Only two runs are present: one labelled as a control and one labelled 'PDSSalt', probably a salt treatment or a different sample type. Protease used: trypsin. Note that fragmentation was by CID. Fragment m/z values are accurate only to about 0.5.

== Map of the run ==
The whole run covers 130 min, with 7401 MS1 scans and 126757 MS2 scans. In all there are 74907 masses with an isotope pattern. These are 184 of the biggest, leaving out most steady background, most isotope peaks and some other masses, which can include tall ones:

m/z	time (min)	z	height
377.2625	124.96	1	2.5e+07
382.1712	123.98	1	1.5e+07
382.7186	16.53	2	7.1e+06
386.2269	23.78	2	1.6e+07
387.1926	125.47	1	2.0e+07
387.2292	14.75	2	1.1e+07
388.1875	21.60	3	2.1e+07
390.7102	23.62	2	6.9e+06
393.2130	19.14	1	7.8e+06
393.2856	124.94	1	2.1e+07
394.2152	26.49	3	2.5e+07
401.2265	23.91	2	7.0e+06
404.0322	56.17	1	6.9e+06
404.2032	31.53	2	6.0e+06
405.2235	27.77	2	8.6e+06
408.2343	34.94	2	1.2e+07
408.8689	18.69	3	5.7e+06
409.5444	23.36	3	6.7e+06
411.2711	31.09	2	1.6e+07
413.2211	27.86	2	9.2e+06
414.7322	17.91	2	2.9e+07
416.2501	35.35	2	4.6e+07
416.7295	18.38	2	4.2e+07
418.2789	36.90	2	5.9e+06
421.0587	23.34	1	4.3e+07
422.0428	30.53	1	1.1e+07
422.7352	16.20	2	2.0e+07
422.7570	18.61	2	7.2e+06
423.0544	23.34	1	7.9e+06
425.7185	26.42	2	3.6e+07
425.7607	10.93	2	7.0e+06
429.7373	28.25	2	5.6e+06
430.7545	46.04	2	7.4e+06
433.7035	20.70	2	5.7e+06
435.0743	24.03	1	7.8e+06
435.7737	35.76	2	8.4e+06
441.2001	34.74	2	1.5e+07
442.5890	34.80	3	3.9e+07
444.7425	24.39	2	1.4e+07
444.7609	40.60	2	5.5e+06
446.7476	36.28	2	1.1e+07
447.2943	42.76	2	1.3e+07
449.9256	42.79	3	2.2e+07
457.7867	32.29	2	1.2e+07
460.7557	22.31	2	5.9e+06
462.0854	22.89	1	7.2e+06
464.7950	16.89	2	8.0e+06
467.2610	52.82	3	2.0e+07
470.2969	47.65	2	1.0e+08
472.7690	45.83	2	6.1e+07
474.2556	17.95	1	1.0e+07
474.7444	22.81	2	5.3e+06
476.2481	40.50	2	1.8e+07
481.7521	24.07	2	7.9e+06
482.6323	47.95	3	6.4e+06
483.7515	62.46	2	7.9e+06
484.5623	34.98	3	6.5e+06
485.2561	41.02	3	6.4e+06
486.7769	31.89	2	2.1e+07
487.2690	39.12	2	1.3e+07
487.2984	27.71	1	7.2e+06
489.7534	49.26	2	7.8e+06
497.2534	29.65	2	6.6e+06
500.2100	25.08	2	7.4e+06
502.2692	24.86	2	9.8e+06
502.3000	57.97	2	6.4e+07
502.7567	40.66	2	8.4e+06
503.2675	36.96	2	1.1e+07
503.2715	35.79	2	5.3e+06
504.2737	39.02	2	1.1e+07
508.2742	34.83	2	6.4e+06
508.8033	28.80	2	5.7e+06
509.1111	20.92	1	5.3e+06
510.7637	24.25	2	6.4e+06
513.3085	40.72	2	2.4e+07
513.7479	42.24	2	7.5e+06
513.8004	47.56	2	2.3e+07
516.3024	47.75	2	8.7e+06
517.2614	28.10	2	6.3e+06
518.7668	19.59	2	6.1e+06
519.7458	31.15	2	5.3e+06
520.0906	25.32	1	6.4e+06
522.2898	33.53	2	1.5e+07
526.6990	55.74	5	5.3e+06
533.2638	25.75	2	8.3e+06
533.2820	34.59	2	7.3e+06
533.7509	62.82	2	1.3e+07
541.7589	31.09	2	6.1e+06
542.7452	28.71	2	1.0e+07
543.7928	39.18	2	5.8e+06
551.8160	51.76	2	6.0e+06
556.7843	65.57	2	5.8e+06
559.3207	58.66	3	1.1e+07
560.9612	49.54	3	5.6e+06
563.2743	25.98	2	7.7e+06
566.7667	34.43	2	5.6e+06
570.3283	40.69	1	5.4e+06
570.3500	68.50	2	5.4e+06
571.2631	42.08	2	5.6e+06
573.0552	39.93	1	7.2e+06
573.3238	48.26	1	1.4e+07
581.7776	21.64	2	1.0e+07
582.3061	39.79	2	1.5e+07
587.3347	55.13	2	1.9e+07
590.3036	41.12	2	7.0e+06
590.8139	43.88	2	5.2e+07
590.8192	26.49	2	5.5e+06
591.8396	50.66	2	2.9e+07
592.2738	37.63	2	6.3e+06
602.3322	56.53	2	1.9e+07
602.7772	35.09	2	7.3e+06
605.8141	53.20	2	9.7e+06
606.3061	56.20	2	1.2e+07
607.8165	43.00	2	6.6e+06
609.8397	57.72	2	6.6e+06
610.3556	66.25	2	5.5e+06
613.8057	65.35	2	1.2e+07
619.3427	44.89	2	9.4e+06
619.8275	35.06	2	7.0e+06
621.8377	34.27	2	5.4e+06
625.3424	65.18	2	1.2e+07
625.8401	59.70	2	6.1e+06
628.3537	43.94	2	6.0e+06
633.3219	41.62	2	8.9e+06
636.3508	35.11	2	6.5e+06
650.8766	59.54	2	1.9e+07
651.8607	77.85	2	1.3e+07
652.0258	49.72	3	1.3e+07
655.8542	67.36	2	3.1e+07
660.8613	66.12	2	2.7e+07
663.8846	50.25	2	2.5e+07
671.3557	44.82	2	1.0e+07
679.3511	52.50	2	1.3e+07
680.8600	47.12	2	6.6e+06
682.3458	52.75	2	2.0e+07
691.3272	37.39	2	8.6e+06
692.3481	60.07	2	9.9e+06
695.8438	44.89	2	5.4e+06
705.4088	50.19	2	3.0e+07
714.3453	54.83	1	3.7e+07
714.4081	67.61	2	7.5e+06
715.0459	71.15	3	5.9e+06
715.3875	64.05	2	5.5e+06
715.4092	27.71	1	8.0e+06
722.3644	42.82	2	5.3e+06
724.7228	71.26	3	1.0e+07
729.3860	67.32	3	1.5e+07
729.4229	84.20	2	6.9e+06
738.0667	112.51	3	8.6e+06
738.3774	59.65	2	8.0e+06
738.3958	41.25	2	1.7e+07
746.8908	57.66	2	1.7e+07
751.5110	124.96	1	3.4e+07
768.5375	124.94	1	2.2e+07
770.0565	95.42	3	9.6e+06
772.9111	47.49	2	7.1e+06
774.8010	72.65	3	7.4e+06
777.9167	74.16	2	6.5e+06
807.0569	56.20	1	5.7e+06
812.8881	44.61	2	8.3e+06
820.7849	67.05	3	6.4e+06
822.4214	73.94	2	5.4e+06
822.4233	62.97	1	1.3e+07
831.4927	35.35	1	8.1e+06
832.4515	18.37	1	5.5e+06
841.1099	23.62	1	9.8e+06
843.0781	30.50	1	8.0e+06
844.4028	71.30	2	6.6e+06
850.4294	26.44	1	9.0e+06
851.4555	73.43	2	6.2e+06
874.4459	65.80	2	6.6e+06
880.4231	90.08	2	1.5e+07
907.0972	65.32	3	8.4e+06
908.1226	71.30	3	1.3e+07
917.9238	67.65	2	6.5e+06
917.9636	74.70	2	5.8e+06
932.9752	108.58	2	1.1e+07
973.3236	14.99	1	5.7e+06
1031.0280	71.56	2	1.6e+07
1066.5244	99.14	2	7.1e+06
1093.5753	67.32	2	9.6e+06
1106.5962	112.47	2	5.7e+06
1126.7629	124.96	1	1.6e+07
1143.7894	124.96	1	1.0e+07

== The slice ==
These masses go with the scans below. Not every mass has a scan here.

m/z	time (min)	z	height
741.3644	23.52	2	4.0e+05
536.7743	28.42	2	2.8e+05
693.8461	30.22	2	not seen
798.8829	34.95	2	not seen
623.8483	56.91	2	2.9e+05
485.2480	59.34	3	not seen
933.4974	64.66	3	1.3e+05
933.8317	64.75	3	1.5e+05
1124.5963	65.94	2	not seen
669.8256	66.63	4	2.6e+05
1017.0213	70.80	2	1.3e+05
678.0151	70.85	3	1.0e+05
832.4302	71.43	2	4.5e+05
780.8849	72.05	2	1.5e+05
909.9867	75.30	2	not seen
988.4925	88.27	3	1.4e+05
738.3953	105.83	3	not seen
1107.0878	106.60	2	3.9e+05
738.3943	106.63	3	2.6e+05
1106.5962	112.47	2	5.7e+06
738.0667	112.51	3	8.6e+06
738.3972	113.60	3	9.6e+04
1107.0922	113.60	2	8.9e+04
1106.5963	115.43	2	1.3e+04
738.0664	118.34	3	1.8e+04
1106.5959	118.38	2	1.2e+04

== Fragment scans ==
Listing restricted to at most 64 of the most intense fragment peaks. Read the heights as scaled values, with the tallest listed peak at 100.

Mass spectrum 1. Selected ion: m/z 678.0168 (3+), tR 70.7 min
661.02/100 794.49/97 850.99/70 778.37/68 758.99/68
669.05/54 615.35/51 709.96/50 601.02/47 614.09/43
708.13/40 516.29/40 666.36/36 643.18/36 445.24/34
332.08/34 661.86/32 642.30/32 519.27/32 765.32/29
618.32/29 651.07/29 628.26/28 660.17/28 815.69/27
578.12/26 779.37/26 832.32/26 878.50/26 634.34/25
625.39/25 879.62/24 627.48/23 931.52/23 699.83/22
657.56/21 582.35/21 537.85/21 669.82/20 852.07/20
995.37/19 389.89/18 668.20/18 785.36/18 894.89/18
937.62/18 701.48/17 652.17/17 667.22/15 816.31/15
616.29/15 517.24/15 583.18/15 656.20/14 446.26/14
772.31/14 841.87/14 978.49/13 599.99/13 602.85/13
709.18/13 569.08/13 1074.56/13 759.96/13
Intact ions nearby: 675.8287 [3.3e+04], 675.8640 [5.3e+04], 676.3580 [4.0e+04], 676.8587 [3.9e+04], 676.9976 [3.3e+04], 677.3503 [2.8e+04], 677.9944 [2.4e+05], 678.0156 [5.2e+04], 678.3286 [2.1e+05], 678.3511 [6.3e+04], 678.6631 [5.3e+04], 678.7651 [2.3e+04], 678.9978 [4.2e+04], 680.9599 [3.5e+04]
Likeliest peptide: DQTGLVSQEPVLFNDTIR
ID confidence: firm
Competing matches: none close
Peak assignments:
519.27  b10-H2O++
537.85  y9++
578.12  b11++
614.09  b6
618.32  y5
625.39  b12-H2O++
634.34  b12++
666.36  y11++
708.13  b13++
709.96  y12++
765.32  y6
878.50  y7
894.89  y16++
1074.56  y9

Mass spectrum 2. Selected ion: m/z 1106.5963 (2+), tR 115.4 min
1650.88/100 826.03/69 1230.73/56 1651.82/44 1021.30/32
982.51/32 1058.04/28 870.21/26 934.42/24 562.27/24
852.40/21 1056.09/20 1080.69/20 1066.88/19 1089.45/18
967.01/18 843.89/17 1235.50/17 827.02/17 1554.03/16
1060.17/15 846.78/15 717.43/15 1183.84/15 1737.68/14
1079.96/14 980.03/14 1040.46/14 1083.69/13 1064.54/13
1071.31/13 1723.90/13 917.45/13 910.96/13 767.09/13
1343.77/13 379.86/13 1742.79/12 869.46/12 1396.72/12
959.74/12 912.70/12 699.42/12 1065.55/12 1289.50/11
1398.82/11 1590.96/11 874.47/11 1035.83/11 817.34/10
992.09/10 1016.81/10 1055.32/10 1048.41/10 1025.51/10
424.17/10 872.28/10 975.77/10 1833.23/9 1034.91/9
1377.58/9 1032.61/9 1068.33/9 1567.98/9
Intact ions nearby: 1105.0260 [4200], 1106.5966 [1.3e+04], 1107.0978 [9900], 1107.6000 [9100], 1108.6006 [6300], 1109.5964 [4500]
Likeliest peptide: FDEGLPPILTALEVLDNSIR
ID confidence: firm
Competing matches: none close
Peak assignments:
562.27  b5
699.42  y6-H2O
717.43  y6
826.03  y15++
869.46  b8
910.96  y17++
975.77  y18++
982.51  b9
1083.69  b10
1230.73  y11
1343.77  y12
1396.72  b13
1554.03  y14
1590.96  b15-H2O
1650.88  y15
1651.82  y15 iso1
1723.90  b16

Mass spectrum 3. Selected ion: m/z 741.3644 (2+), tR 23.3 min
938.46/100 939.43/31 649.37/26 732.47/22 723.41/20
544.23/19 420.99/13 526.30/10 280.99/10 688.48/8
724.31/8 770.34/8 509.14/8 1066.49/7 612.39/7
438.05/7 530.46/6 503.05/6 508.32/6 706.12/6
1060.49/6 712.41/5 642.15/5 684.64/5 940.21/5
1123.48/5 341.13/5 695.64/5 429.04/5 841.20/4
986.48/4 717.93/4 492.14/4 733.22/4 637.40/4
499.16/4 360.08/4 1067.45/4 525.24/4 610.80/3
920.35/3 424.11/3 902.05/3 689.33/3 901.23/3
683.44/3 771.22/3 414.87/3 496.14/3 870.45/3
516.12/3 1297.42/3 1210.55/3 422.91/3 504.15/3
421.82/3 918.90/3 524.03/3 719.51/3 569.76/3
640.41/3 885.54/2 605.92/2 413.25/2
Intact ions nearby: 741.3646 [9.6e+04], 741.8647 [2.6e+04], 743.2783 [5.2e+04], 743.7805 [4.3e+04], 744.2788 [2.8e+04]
Likeliest peptide: IASSGQPASASTGGYK
ID confidence: firm
Competing matches: none close
Peak assignments:
341.13  b4-H2O
420.99  y9++
424.11  y4
508.32  y5-NH3
525.24  y5
526.30  b6-H2O
544.23  b6
612.39  y6
649.37  y14++
683.44  y7
712.41  b8
732.47  parent-H2O++
770.34  y8
771.22  y8 iso1
870.45  b10
920.35  y10-H2O
938.46  y10
939.43  y10 iso1
1066.49  y11
1067.45  y11 iso1
1123.48  y12
1210.55  y13

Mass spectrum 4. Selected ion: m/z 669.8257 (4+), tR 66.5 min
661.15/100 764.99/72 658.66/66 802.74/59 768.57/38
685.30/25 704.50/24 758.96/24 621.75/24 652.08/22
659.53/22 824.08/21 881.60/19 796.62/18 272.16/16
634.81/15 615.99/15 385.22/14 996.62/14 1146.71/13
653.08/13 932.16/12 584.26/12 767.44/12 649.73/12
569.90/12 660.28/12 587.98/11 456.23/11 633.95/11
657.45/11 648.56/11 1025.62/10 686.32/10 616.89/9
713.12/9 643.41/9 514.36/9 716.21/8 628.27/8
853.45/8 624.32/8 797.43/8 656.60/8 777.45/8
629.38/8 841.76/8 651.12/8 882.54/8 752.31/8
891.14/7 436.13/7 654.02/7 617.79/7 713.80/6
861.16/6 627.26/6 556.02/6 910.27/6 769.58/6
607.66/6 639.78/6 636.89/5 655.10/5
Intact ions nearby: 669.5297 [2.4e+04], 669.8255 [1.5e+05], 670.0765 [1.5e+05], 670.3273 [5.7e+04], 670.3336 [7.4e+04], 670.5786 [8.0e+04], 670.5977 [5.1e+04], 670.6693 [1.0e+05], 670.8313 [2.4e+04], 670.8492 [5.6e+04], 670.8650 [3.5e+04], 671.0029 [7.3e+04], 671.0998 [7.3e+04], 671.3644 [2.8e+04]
Likeliest peptide: DHPGMIQVFLGHSGGLDTEGNELPR
ID confidence: firm
Competing matches: none close
Peak assignments:
272.16  y2
385.22  y3
514.36  y4
569.90  b10++
621.75  b18+++
628.27  y5
651.12  b6
685.30  y6
686.32  y6 iso1
713.80  y20+++
764.99  b22+++
767.44  b15++
802.74  b23+++
824.08  b16++
881.60  b17++
932.16  b18++
996.62  b19++
1146.71  b22++

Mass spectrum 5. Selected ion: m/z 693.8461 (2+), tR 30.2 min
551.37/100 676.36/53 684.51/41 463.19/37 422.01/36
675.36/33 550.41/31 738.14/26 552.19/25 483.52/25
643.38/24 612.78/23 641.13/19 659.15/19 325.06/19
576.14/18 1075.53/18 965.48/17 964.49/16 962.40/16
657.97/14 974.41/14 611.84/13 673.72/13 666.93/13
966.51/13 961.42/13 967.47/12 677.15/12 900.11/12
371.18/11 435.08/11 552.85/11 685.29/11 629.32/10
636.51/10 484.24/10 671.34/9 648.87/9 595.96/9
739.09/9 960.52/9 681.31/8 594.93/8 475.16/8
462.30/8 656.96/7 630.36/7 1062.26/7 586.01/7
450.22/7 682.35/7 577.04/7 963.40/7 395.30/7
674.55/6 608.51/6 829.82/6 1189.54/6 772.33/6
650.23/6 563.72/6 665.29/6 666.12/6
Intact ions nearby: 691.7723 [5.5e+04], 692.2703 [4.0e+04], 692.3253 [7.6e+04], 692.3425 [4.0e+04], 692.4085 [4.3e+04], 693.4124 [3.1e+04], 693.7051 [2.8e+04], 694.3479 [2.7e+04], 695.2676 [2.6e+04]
Likeliest peptide: TPLTSDADSQPVR
ID confidence: good
Competing matches: none close
Peak assignments:
371.18  y3
395.30  b4-H2O
594.93  y11++
643.38  y12++
684.51  parent-H2O++
772.33  y7
974.41  y9
1075.53  y10

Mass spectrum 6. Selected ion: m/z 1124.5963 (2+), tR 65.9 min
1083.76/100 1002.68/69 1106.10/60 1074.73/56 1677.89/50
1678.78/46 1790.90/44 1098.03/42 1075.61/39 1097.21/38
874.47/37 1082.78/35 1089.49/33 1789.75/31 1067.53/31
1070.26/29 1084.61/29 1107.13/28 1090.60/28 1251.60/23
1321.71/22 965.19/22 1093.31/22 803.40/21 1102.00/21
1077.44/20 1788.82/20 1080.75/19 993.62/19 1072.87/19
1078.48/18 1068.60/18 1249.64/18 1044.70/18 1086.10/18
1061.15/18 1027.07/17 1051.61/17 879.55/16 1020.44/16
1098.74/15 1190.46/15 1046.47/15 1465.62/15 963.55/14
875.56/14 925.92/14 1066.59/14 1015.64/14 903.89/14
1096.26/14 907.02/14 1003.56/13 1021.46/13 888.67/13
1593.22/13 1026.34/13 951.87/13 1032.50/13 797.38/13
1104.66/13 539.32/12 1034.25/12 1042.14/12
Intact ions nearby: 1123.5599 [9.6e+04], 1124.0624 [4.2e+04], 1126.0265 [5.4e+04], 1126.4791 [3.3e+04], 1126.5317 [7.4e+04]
Likeliest peptide: MIPTKPMVVETFATYPPLGR
ID confidence: good
Competing matches: none close
Peak assignments:
539.32  y5
803.40  y7
874.47  y8
875.56  y8 iso1
1002.68  y18++
1104.66  y10-H2O
1251.60  y11
1677.89  y15
1678.78  y15 iso1
1788.82  b16-H2O or y16-NH3

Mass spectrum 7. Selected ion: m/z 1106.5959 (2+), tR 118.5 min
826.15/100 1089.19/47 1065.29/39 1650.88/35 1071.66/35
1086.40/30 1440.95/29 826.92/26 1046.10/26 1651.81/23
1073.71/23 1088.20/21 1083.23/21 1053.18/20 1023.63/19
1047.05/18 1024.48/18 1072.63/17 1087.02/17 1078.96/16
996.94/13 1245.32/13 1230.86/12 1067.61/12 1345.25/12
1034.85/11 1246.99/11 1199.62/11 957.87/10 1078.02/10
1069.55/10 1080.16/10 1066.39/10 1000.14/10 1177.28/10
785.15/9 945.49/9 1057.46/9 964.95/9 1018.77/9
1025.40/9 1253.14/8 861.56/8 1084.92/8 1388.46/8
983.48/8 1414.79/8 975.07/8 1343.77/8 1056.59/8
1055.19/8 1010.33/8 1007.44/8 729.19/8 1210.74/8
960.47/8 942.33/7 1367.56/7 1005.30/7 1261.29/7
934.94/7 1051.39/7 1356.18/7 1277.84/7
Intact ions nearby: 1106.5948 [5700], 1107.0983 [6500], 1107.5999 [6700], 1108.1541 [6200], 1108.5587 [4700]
Same precursor as scan 2, but 3 min later. The peaks in common include scan 2's y11, y12, y15 and y15++.
Likeliest peptide: FDEGLPPILTALEVLDNSIR
ID confidence: good
Competing matches: none close
Peak assignments:
729.19  y13++
826.15  y15++
945.49  y8
1230.86  y11
1343.77  y12
1650.88  y15
1651.81  y15 iso1

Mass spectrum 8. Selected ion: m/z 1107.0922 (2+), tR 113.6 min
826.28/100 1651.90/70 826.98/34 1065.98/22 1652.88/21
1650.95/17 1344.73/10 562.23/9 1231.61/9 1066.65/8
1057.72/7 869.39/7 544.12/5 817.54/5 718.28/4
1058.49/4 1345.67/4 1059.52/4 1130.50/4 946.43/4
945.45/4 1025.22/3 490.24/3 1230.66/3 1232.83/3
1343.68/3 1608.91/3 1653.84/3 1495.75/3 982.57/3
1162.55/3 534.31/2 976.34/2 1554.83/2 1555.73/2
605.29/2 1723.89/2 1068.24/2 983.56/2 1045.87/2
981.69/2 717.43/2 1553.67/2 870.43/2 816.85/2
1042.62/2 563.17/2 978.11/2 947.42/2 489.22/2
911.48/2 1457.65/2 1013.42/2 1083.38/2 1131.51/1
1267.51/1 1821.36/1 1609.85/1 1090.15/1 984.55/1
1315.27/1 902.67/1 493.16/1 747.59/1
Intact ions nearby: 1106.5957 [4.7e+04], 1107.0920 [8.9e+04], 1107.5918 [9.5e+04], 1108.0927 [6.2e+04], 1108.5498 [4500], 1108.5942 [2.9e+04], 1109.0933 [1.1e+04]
Against scan 2, this peptide measures about 0.99 Da heavier. Shared peaks include scan 2's b5, b8, b9, b16 and y15++.
Likeliest peptide: FDEGLPPILTALEVLDN(+0.98)SIR
ID confidence: good
Competing matches: none close
Peak assignments:
490.24  y4
534.31  a5
544.12  b5-H2O
562.23  b5
563.17  b5 iso1
605.29  y5
718.28  y6
826.28  y15++
869.39  b8
870.43  b8 iso1
946.43  y8
947.42  y8 iso1
982.57  b9
983.56  b9 iso1
1059.52  y9
1130.50  y10
1131.51  y10 iso1
1231.61  y11
1344.73  y12
1345.67  y12 iso1
1495.75  b14
1554.83  y14
1555.73  y14 iso1
1608.91  b15
1609.85  b15 iso1
1651.90  y15
1652.88  y15 iso1
1723.89  b16

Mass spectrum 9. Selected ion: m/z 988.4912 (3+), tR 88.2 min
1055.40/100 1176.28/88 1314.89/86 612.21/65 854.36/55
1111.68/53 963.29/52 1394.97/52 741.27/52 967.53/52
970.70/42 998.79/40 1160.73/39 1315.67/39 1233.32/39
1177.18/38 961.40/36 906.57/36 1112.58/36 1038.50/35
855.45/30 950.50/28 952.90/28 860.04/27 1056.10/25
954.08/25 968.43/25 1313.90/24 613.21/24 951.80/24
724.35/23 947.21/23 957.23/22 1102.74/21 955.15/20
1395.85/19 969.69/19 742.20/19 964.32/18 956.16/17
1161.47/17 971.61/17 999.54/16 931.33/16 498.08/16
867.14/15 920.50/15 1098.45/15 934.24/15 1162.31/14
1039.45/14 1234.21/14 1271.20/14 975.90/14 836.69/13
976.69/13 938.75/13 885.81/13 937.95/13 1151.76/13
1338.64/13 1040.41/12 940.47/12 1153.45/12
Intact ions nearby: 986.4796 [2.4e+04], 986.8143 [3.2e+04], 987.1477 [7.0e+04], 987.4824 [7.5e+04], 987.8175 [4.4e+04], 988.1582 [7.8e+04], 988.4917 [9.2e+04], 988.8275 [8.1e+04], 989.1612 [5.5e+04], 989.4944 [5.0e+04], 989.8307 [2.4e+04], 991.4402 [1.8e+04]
Likeliest peptide: EAC(+57.02)GIKPEQVEVTDAALLALIENYC(+57.02)R picked at isotope +1
ID confidence: good
Competing matches: none close
Peak assignments:
498.08  y3
612.21  y4
613.21  y4 iso1
741.27  y5
742.20  y5 iso1
854.36  y6
855.45  y6 iso1
906.57  b17++
963.29  b18++
967.53  y7
968.43  y7 iso1
998.79  b19++
1038.50  y8
1055.40  b20++
1102.74  b21-H2O++
1111.68  b21++
1176.28  b22++
1233.32  b23++
1314.89  b24++
1394.97  b25++

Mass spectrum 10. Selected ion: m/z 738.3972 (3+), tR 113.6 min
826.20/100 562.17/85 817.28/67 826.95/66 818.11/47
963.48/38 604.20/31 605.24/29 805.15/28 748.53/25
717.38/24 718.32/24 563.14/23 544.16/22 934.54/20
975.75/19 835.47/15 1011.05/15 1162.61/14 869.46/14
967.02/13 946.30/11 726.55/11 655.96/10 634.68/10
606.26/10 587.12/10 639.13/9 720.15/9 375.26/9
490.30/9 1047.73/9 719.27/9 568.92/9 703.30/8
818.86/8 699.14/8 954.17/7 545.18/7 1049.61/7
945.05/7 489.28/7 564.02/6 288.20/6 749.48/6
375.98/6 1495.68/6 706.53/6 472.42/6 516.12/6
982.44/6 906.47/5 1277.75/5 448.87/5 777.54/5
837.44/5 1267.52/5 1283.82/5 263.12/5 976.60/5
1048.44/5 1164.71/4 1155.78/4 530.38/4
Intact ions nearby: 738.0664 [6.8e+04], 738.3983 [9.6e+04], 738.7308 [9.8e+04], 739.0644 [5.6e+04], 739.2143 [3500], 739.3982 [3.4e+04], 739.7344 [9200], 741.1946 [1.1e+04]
The same neutral mass as scan 8, in a different charge state and at about the same time. Recurring here: that scan's b8, b9, b14, y4, y5, y6, y8 and y15++.
Likeliest peptide: FDEGLPPILTALEVLDN(+0.98)SIR
ID confidence: good
Competing matches: none close
Peak assignments:
263.12  b2
288.20  y2
375.26  y3
490.30  y4
530.38  y9++
544.16  b5-H2O
545.18  b5-H2O iso1
562.17  b5
563.14  b5 iso1
568.92  b11-H2O++
587.12  y5-H2O
605.24  y5
606.26  y5 iso1
634.68  b12++
718.32  y6
719.27  y6 iso1
748.53  b14++
805.15  b15++
817.28  y7
826.20  y15++
869.46  b8
946.30  y8
963.48  b18++
967.02  y18-H2O++
975.75  y18++
982.44  b9
1011.05  b19-H2O++
1267.52  b12
1495.68  b14

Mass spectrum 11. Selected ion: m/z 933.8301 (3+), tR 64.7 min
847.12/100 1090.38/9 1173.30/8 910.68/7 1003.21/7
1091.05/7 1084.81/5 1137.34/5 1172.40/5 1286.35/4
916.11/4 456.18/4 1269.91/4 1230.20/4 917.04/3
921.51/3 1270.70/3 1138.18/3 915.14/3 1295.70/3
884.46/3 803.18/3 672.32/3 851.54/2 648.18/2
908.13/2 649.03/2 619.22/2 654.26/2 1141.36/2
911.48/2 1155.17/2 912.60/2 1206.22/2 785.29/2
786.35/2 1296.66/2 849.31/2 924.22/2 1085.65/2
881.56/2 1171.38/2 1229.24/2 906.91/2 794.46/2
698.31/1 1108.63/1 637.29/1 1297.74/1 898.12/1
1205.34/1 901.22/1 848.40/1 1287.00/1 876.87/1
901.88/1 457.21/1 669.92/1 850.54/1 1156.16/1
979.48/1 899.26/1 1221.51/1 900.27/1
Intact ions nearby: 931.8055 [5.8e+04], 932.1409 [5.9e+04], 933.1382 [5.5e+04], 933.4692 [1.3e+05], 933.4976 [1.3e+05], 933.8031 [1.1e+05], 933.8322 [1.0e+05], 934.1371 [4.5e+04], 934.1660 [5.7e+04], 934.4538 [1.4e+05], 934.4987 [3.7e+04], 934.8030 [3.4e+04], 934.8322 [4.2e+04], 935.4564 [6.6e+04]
Likeliest peptide: LFPC(+57.02)LYGQPSAAVVPSAEPVETKPLK picked at isotope +1
ID confidence: good
Competing matches: none close
Peak assignments:
847.12  y24+++
851.54  b7
910.68  y18++
1003.21  y20++
1084.81  y21++
1295.70  y12
1296.66  y12 iso1

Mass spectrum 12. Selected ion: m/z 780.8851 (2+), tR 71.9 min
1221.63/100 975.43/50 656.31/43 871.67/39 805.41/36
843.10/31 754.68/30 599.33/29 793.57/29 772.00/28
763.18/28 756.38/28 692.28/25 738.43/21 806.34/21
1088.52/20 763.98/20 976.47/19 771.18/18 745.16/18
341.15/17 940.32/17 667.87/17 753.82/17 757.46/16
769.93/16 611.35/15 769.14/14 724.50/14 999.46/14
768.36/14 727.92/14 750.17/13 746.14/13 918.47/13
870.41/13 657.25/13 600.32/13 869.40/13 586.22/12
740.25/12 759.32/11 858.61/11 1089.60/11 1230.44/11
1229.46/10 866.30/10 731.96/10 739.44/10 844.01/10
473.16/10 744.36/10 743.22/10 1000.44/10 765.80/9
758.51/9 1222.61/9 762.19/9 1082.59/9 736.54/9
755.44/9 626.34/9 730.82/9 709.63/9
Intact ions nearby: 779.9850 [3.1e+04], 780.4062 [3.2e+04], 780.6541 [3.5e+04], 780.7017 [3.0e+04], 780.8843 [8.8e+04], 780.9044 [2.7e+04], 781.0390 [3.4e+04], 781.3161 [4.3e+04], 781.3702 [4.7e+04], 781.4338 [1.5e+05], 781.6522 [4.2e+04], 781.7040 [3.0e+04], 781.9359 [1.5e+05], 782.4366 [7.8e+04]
Likeliest peptide: EDDIIGILDTDDVK
ID confidence: fair
Competing matches: EDDIIGILESDDVK, speculative
More than one peptide fits the precursor and some of the fragments.
Peak assignments (first sequence):
473.16  b4
586.22  b5
692.28  y6
738.43  b7-H2O
739.44  b7-H2O iso1
756.38  b7
757.46  b7 iso1
772.00  parent-H2O++
805.41  y7
806.34  y7 iso1
869.40  b8
918.47  y8
975.43  y9
976.47  y9 iso1
1088.52  y10
1089.60  y10 iso1

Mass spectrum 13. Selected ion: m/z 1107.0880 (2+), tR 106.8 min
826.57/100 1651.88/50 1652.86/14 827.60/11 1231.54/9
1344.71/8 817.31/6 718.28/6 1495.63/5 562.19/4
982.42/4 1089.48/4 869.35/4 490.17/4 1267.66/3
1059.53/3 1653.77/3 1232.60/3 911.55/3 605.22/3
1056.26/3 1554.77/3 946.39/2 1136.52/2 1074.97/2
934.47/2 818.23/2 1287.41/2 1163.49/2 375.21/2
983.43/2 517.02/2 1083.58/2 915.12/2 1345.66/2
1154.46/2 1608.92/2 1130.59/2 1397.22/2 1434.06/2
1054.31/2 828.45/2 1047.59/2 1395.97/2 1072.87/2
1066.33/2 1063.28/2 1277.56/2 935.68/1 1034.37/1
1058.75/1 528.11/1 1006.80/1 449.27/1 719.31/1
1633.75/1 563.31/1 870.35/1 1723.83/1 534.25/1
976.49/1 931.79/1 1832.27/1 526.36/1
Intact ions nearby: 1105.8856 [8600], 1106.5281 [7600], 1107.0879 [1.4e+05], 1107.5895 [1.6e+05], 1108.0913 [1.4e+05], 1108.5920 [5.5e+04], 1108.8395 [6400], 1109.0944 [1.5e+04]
The same neutral mass as scan 10, in a different charge state, but 7 min earlier. Recurring here: that scan's b14, y3, y4, y5, y6, y7, y8 and y15++.
Likeliest peptide: FDEGLPPILTALEVLDN(+0.98)SIR
ID confidence: firm
Competing matches: none close
Peak assignments:
375.21  y3
490.17  y4
562.19  b5
563.31  b5 iso1
605.22  y5
718.28  y6
719.31  y6 iso1
817.31  y7
818.23  y7 iso1
826.57  y15++
869.35  b8
870.35  b8 iso1
911.55  y17++
946.39  y8
982.42  b9
983.43  b9 iso1
1059.53  y9
1136.52  b11-H2O
1231.54  y11
1232.60  y11 iso1
1267.66  b12
1344.71  y12
1345.66  y12 iso1
1495.63  b14
1554.77  y14
1651.88  y15
1652.86  y15 iso1
1723.83  b16

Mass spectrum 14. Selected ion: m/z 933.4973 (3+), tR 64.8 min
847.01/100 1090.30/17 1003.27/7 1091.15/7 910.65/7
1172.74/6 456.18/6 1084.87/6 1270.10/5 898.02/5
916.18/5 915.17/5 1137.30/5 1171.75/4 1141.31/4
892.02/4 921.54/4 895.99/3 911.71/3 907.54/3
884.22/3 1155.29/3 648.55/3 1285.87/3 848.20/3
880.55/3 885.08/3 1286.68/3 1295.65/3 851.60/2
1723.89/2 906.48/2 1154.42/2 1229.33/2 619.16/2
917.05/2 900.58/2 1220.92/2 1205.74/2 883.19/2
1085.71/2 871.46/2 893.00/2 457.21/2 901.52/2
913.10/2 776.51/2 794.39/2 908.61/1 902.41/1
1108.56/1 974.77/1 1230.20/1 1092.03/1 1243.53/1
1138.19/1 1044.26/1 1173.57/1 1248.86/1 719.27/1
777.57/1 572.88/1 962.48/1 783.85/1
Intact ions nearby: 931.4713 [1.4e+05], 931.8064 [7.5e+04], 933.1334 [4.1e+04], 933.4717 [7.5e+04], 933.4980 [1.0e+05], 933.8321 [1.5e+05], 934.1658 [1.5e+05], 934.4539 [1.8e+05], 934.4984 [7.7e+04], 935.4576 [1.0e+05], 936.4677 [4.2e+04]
Likeliest peptide: LFPC(+57.02)LYGQPSAAVVPSAEPVETKPLK
ID confidence: good
Competing matches: none close
Peak assignments:
648.55  y12++
847.01  y24+++
851.60  b7
895.99  y25+++
910.65  y18++
1003.27  y20++
1084.87  y21++
1141.31  y22++
1295.65  y12

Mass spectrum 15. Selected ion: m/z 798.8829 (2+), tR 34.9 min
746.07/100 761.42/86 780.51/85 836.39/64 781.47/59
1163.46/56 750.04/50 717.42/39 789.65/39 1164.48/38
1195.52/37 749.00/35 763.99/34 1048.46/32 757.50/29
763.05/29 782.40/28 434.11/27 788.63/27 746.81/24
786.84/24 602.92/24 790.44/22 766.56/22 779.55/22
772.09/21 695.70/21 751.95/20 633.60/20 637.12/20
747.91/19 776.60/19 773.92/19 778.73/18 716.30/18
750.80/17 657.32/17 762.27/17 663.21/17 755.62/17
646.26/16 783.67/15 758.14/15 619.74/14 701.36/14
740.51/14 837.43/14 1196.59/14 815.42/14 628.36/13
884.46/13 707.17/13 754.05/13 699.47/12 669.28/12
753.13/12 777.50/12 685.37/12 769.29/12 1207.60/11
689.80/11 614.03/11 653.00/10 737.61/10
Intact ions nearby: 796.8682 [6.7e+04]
Likeliest peptide: SAFSRPDSLSDATSR
ID confidence: firm
Competing matches: none close
Peak assignments:
434.11  y4
602.92  y11++
628.36  b6-H2O
646.26  b6
761.42  b7
762.27  b7 iso1
789.65  parent-H2O++
836.39  y8
837.43  y8 iso1
1048.46  y10
1163.46  b11
1164.48  b11 iso1

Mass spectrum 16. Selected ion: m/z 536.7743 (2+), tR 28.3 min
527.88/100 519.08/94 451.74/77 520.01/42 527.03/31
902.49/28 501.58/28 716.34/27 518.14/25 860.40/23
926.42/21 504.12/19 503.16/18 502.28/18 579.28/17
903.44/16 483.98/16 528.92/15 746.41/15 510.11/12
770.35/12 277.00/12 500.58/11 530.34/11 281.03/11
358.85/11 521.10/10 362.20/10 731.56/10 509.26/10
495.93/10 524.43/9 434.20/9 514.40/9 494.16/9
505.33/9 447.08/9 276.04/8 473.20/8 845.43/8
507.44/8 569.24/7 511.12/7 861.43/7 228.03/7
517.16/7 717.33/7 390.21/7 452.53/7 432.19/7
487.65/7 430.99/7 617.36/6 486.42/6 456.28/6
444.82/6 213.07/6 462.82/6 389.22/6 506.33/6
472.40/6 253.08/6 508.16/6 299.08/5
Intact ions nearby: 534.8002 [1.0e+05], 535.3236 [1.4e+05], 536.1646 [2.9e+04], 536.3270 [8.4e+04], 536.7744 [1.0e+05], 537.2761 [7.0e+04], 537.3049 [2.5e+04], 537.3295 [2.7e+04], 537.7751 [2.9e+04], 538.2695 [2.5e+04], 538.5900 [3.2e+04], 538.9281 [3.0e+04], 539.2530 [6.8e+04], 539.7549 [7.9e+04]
Likeliest peptide: GIGEHFEGVK
ID confidence: firm
Competing matches: none close
Peak assignments:
228.03  b3
358.85  y6++
432.19  y4
451.74  y8++
494.16  b5
527.88  parent-H2O++
579.28  y5
716.34  y6
717.33  y6 iso1
770.35  b7
845.43  y7
902.49  y8
903.44  y8 iso1
926.42  b9

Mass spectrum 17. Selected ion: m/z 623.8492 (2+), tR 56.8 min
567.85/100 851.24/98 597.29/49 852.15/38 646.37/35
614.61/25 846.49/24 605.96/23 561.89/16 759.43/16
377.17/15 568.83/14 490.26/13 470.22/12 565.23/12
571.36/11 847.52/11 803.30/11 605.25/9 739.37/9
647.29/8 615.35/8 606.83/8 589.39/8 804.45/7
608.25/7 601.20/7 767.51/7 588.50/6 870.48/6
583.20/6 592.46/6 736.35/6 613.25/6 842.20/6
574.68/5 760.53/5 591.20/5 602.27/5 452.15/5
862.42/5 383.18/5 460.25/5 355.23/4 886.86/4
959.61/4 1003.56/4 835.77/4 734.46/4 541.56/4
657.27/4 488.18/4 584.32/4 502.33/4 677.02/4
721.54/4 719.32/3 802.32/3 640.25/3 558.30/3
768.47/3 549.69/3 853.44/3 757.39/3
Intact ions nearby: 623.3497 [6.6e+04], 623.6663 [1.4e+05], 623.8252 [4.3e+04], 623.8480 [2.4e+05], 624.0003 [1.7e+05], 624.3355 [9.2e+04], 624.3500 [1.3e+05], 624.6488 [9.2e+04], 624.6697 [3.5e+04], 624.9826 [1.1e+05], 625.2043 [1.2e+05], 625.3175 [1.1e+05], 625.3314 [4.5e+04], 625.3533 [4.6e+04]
Likeliest peptide: ESALSLGVLTEK
ID confidence: firm
Competing matches: none close
Peak assignments:
377.17  y3
383.18  b4-H2O
460.25  a5
470.22  b5-H2O
488.18  b5
490.26  y4
571.36  y5-H2O
583.20  b6-H2O
589.39  y5
640.25  b7-H2O
646.37  y6
647.29  y6 iso1
739.37  b8-H2O
757.39  b8
759.43  y7
760.53  y7 iso1
846.49  y8
847.52  y8 iso1
870.48  b9
959.61  y9

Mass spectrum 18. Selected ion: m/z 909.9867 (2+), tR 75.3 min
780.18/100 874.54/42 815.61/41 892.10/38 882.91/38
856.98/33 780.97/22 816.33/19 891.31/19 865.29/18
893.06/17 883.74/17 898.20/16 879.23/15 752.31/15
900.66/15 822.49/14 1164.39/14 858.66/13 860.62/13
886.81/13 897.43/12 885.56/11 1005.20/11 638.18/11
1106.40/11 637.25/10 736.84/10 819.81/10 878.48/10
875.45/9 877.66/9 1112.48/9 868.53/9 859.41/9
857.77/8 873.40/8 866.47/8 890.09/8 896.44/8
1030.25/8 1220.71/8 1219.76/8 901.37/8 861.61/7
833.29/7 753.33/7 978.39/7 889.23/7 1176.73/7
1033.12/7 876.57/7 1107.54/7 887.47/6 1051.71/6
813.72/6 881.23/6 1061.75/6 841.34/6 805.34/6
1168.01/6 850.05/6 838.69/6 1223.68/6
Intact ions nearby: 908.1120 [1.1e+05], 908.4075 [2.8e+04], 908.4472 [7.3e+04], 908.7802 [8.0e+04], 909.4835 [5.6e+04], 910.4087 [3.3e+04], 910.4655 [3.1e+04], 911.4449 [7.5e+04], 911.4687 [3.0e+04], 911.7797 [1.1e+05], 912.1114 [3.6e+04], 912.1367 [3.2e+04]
Likeliest peptide: STAPNQLQLIESLEFK picked at isotope +1
ID confidence: firm
Competing matches: none close
Peak assignments:
752.31  y6
753.33  y6 iso1
780.18  y13++
815.61  y14++
822.49  b8-H2O
865.29  y7
866.47  y7 iso1
900.66  parent-H2O++
1219.76  y10

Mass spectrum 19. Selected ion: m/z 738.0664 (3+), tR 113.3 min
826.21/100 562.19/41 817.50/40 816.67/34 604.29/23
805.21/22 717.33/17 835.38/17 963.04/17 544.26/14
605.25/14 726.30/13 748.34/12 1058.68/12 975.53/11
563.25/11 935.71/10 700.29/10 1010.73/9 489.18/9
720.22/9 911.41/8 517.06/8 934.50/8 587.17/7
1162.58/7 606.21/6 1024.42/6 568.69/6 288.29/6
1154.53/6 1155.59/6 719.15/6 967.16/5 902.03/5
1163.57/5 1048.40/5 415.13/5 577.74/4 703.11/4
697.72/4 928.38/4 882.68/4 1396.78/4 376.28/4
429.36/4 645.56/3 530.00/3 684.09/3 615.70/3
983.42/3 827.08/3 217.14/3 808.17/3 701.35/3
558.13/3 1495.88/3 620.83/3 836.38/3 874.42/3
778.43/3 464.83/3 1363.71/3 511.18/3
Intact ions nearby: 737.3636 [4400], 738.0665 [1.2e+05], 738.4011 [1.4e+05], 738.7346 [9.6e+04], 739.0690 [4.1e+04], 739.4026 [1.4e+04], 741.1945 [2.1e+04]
Same neutral mass as scan 2, at another charge, but 2 min earlier. The peaks in common include that scan's b5, b13, y6, y15++, y17++ and y18++.
Likeliest peptide: FDEGLPPILTALEVLDNSIR
ID confidence: firm
Competing matches: none close
Peak assignments:
288.29  y2
489.18  y4
544.26  b5-H2O
562.19  b5
563.25  b5 iso1
577.74  b11++
587.17  y5-NH3
604.29  y5
700.29  y6-NH3
701.35  y6-NH3 iso1
717.33  y6
720.22  y13-H2O++ or y13-NH3++
748.34  b14++
805.21  b15++
816.67  y7
826.21  y15++
882.68  y16++
902.03  y17-H2O++
911.41  y17++
928.38  y8-NH3
963.04  b18++
975.53  y18++
1010.73  b19-H2O++
1058.68  y9
1154.53  b11
1396.78  b13
1495.88  b14

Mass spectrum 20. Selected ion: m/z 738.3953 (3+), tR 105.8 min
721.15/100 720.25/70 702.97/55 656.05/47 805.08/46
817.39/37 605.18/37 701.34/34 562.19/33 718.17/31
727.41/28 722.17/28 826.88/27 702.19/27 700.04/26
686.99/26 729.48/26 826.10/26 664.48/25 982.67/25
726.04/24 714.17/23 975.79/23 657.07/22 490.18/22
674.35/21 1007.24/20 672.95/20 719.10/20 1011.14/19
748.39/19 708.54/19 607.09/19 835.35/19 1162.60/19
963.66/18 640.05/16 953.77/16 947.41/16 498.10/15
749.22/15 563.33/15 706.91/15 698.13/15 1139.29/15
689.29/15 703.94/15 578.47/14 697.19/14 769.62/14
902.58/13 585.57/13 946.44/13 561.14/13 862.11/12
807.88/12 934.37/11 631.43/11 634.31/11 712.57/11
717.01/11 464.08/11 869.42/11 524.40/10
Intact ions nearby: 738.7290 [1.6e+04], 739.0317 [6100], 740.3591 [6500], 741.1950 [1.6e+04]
The same neutral mass as scan 13, at another charge. The peaks in common include scan 13's b5, b8, y4, y5, y6, y7, y8 and y15++.
Likeliest peptide: FDEGLPPILTALEVLDN(+0.98)SIR
ID confidence: good
Competing matches: none close
Peak assignments:
490.18  y4
562.19  b5
563.33  b5 iso1
605.18  y5
634.31  b12++
672.95  y12++
718.17  y6
729.48  y13++
748.39  b14++
805.08  b15++
817.39  y7
826.88  y15++
869.42  b8
946.44  y8
963.66  b18++

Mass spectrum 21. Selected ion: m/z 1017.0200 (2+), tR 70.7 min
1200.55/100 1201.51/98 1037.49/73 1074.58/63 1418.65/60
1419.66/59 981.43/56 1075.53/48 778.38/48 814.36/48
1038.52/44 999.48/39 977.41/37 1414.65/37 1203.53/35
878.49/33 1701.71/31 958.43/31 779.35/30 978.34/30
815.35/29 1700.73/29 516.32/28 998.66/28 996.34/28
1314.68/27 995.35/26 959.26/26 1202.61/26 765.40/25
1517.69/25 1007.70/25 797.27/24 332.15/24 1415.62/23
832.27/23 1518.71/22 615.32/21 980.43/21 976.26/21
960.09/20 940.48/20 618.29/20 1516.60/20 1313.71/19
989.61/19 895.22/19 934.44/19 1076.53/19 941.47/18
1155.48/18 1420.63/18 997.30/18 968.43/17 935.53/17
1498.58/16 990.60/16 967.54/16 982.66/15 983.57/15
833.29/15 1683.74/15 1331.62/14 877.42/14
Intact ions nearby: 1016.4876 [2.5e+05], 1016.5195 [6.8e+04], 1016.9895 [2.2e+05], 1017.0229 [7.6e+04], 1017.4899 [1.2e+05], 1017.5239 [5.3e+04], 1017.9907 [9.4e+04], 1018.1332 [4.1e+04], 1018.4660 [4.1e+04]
Likeliest peptide: DQTGLVSQEPVLFNDTIR picked at isotope +1
ID confidence: firm
Competing matches: none close
Peak assignments:
618.29  y5
765.40  y6
878.49  y7
895.22  y16++
940.48  b9-H2O
958.43  b9
977.41  y8
1007.70  parent-H2O++
1037.49  b10-H2O
1038.52  b10-H2O iso1
1074.58  y9
1075.53  y9 iso1
1203.53  y10
1313.71  y11-H2O
1314.68  y11-NH3
1331.62  y11
1414.65  b13
1415.62  b13 iso1
1418.65  y12
1419.66  y12 iso1
1517.69  y13
1518.71  y13 iso1

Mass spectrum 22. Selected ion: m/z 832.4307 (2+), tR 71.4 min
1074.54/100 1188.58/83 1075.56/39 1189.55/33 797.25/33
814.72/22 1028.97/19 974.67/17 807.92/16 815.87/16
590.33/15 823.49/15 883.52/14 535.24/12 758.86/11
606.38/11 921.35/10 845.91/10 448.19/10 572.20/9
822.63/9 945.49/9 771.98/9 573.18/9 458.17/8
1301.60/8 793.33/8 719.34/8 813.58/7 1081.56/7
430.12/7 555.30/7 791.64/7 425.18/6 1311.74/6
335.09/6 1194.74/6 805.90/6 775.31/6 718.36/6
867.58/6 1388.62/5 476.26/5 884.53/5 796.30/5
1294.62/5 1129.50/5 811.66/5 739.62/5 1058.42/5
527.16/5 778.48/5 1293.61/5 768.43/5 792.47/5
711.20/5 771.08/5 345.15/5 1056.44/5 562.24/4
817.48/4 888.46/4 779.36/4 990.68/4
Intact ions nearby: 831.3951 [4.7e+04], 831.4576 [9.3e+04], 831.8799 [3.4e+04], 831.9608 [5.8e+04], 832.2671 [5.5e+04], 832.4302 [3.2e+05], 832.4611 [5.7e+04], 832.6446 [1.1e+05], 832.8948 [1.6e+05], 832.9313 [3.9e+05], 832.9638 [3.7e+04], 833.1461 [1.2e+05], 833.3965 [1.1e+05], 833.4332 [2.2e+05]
Likeliest peptide: AGFSINPEELASITSK
ID confidence: firm
Competing matches: none close
Peak assignments:
345.15  b4-H2O
448.19  y4 or a5
458.17  b5-H2O
476.26  b5
535.24  y5
562.24  a6
572.20  b6-H2O
590.33  b6
606.38  y6
719.34  y7
768.43  y14++
797.25  y15++
823.49  parent-H2O++
945.49  b9
1056.44  y10-H2O
1058.42  b10
1074.54  y10
1075.56  y10 iso1
1129.50  b11
1188.58  y11
1189.55  y11 iso1
1301.60  y12
1311.74  b13-H2O
1388.62  y13

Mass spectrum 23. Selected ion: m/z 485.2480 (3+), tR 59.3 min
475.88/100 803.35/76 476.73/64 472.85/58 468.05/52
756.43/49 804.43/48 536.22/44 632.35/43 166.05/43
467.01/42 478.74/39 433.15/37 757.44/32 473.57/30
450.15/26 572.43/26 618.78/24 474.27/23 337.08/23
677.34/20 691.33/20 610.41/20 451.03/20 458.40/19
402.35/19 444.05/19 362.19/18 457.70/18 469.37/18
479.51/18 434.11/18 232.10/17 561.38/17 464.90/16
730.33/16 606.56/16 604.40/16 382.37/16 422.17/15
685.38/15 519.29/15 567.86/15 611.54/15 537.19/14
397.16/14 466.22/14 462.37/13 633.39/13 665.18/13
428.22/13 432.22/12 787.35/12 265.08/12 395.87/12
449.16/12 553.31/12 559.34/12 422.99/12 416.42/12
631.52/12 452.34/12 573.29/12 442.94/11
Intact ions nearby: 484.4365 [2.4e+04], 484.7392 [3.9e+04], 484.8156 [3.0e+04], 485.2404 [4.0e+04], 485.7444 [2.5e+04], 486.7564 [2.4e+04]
Likeliest peptide: ATGAVC(+57.02)AVIGSFSGR picked at isotope +1
ID confidence: firm
Competing matches: none close
Peak assignments:
232.10  y2
362.19  y7++
422.17  b9++
466.22  y4
553.31  y5
567.86  b12++ or y11-H2O++
610.41  y6
691.33  y14++
730.33  b8

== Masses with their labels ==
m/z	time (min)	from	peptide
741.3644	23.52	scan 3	IASSGQPASASTGGYK
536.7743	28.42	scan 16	GIGEHFEGVK
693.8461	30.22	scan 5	TPLTSDADSQPVR
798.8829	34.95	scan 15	SAFSRPDSLSDATSR
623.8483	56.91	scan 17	ESALSLGVLTEK
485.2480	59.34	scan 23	ATGAVC(+57.02)AVIGSFSGR picked at isotope +1
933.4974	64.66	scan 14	LFPC(+57.02)LYGQPSAAVVPSAEPVETKPLK
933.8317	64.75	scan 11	LFPC(+57.02)LYGQPSAAVVPSAEPVETKPLK picked at isotope +1
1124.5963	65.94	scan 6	MIPTKPMVVETFATYPPLGR
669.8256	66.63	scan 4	DHPGMIQVFLGHSGGLDTEGNELPR
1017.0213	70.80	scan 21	DQTGLVSQEPVLFNDTIR picked at isotope +1
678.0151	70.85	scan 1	DQTGLVSQEPVLFNDTIR
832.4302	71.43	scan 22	AGFSINPEELASITSK
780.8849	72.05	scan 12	EDDIIGILDTDDVK (uncertain)
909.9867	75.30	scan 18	STAPNQLQLIESLEFK picked at isotope +1
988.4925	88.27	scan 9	EAC(+57.02)GIKPEQVEVTDAALLALIENYC(+57.02)R picked at isotope +1
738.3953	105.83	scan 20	FDEGLPPILTALEVLDN(+0.98)SIR
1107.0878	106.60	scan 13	FDEGLPPILTALEVLDN(+0.98)SIR
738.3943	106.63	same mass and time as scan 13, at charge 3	FDEGLPPILTALEVLDN(+0.98)SIR
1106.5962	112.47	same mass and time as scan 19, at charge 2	FDEGLPPILTALEVLDNSIR
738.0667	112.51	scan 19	FDEGLPPILTALEVLDNSIR
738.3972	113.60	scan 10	FDEGLPPILTALEVLDN(+0.98)SIR
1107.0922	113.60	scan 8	FDEGLPPILTALEVLDN(+0.98)SIR
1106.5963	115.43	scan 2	FDEGLPPILTALEVLDNSIR
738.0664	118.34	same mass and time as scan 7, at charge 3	FDEGLPPILTALEVLDNSIR
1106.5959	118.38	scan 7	FDEGLPPILTALEVLDNSIR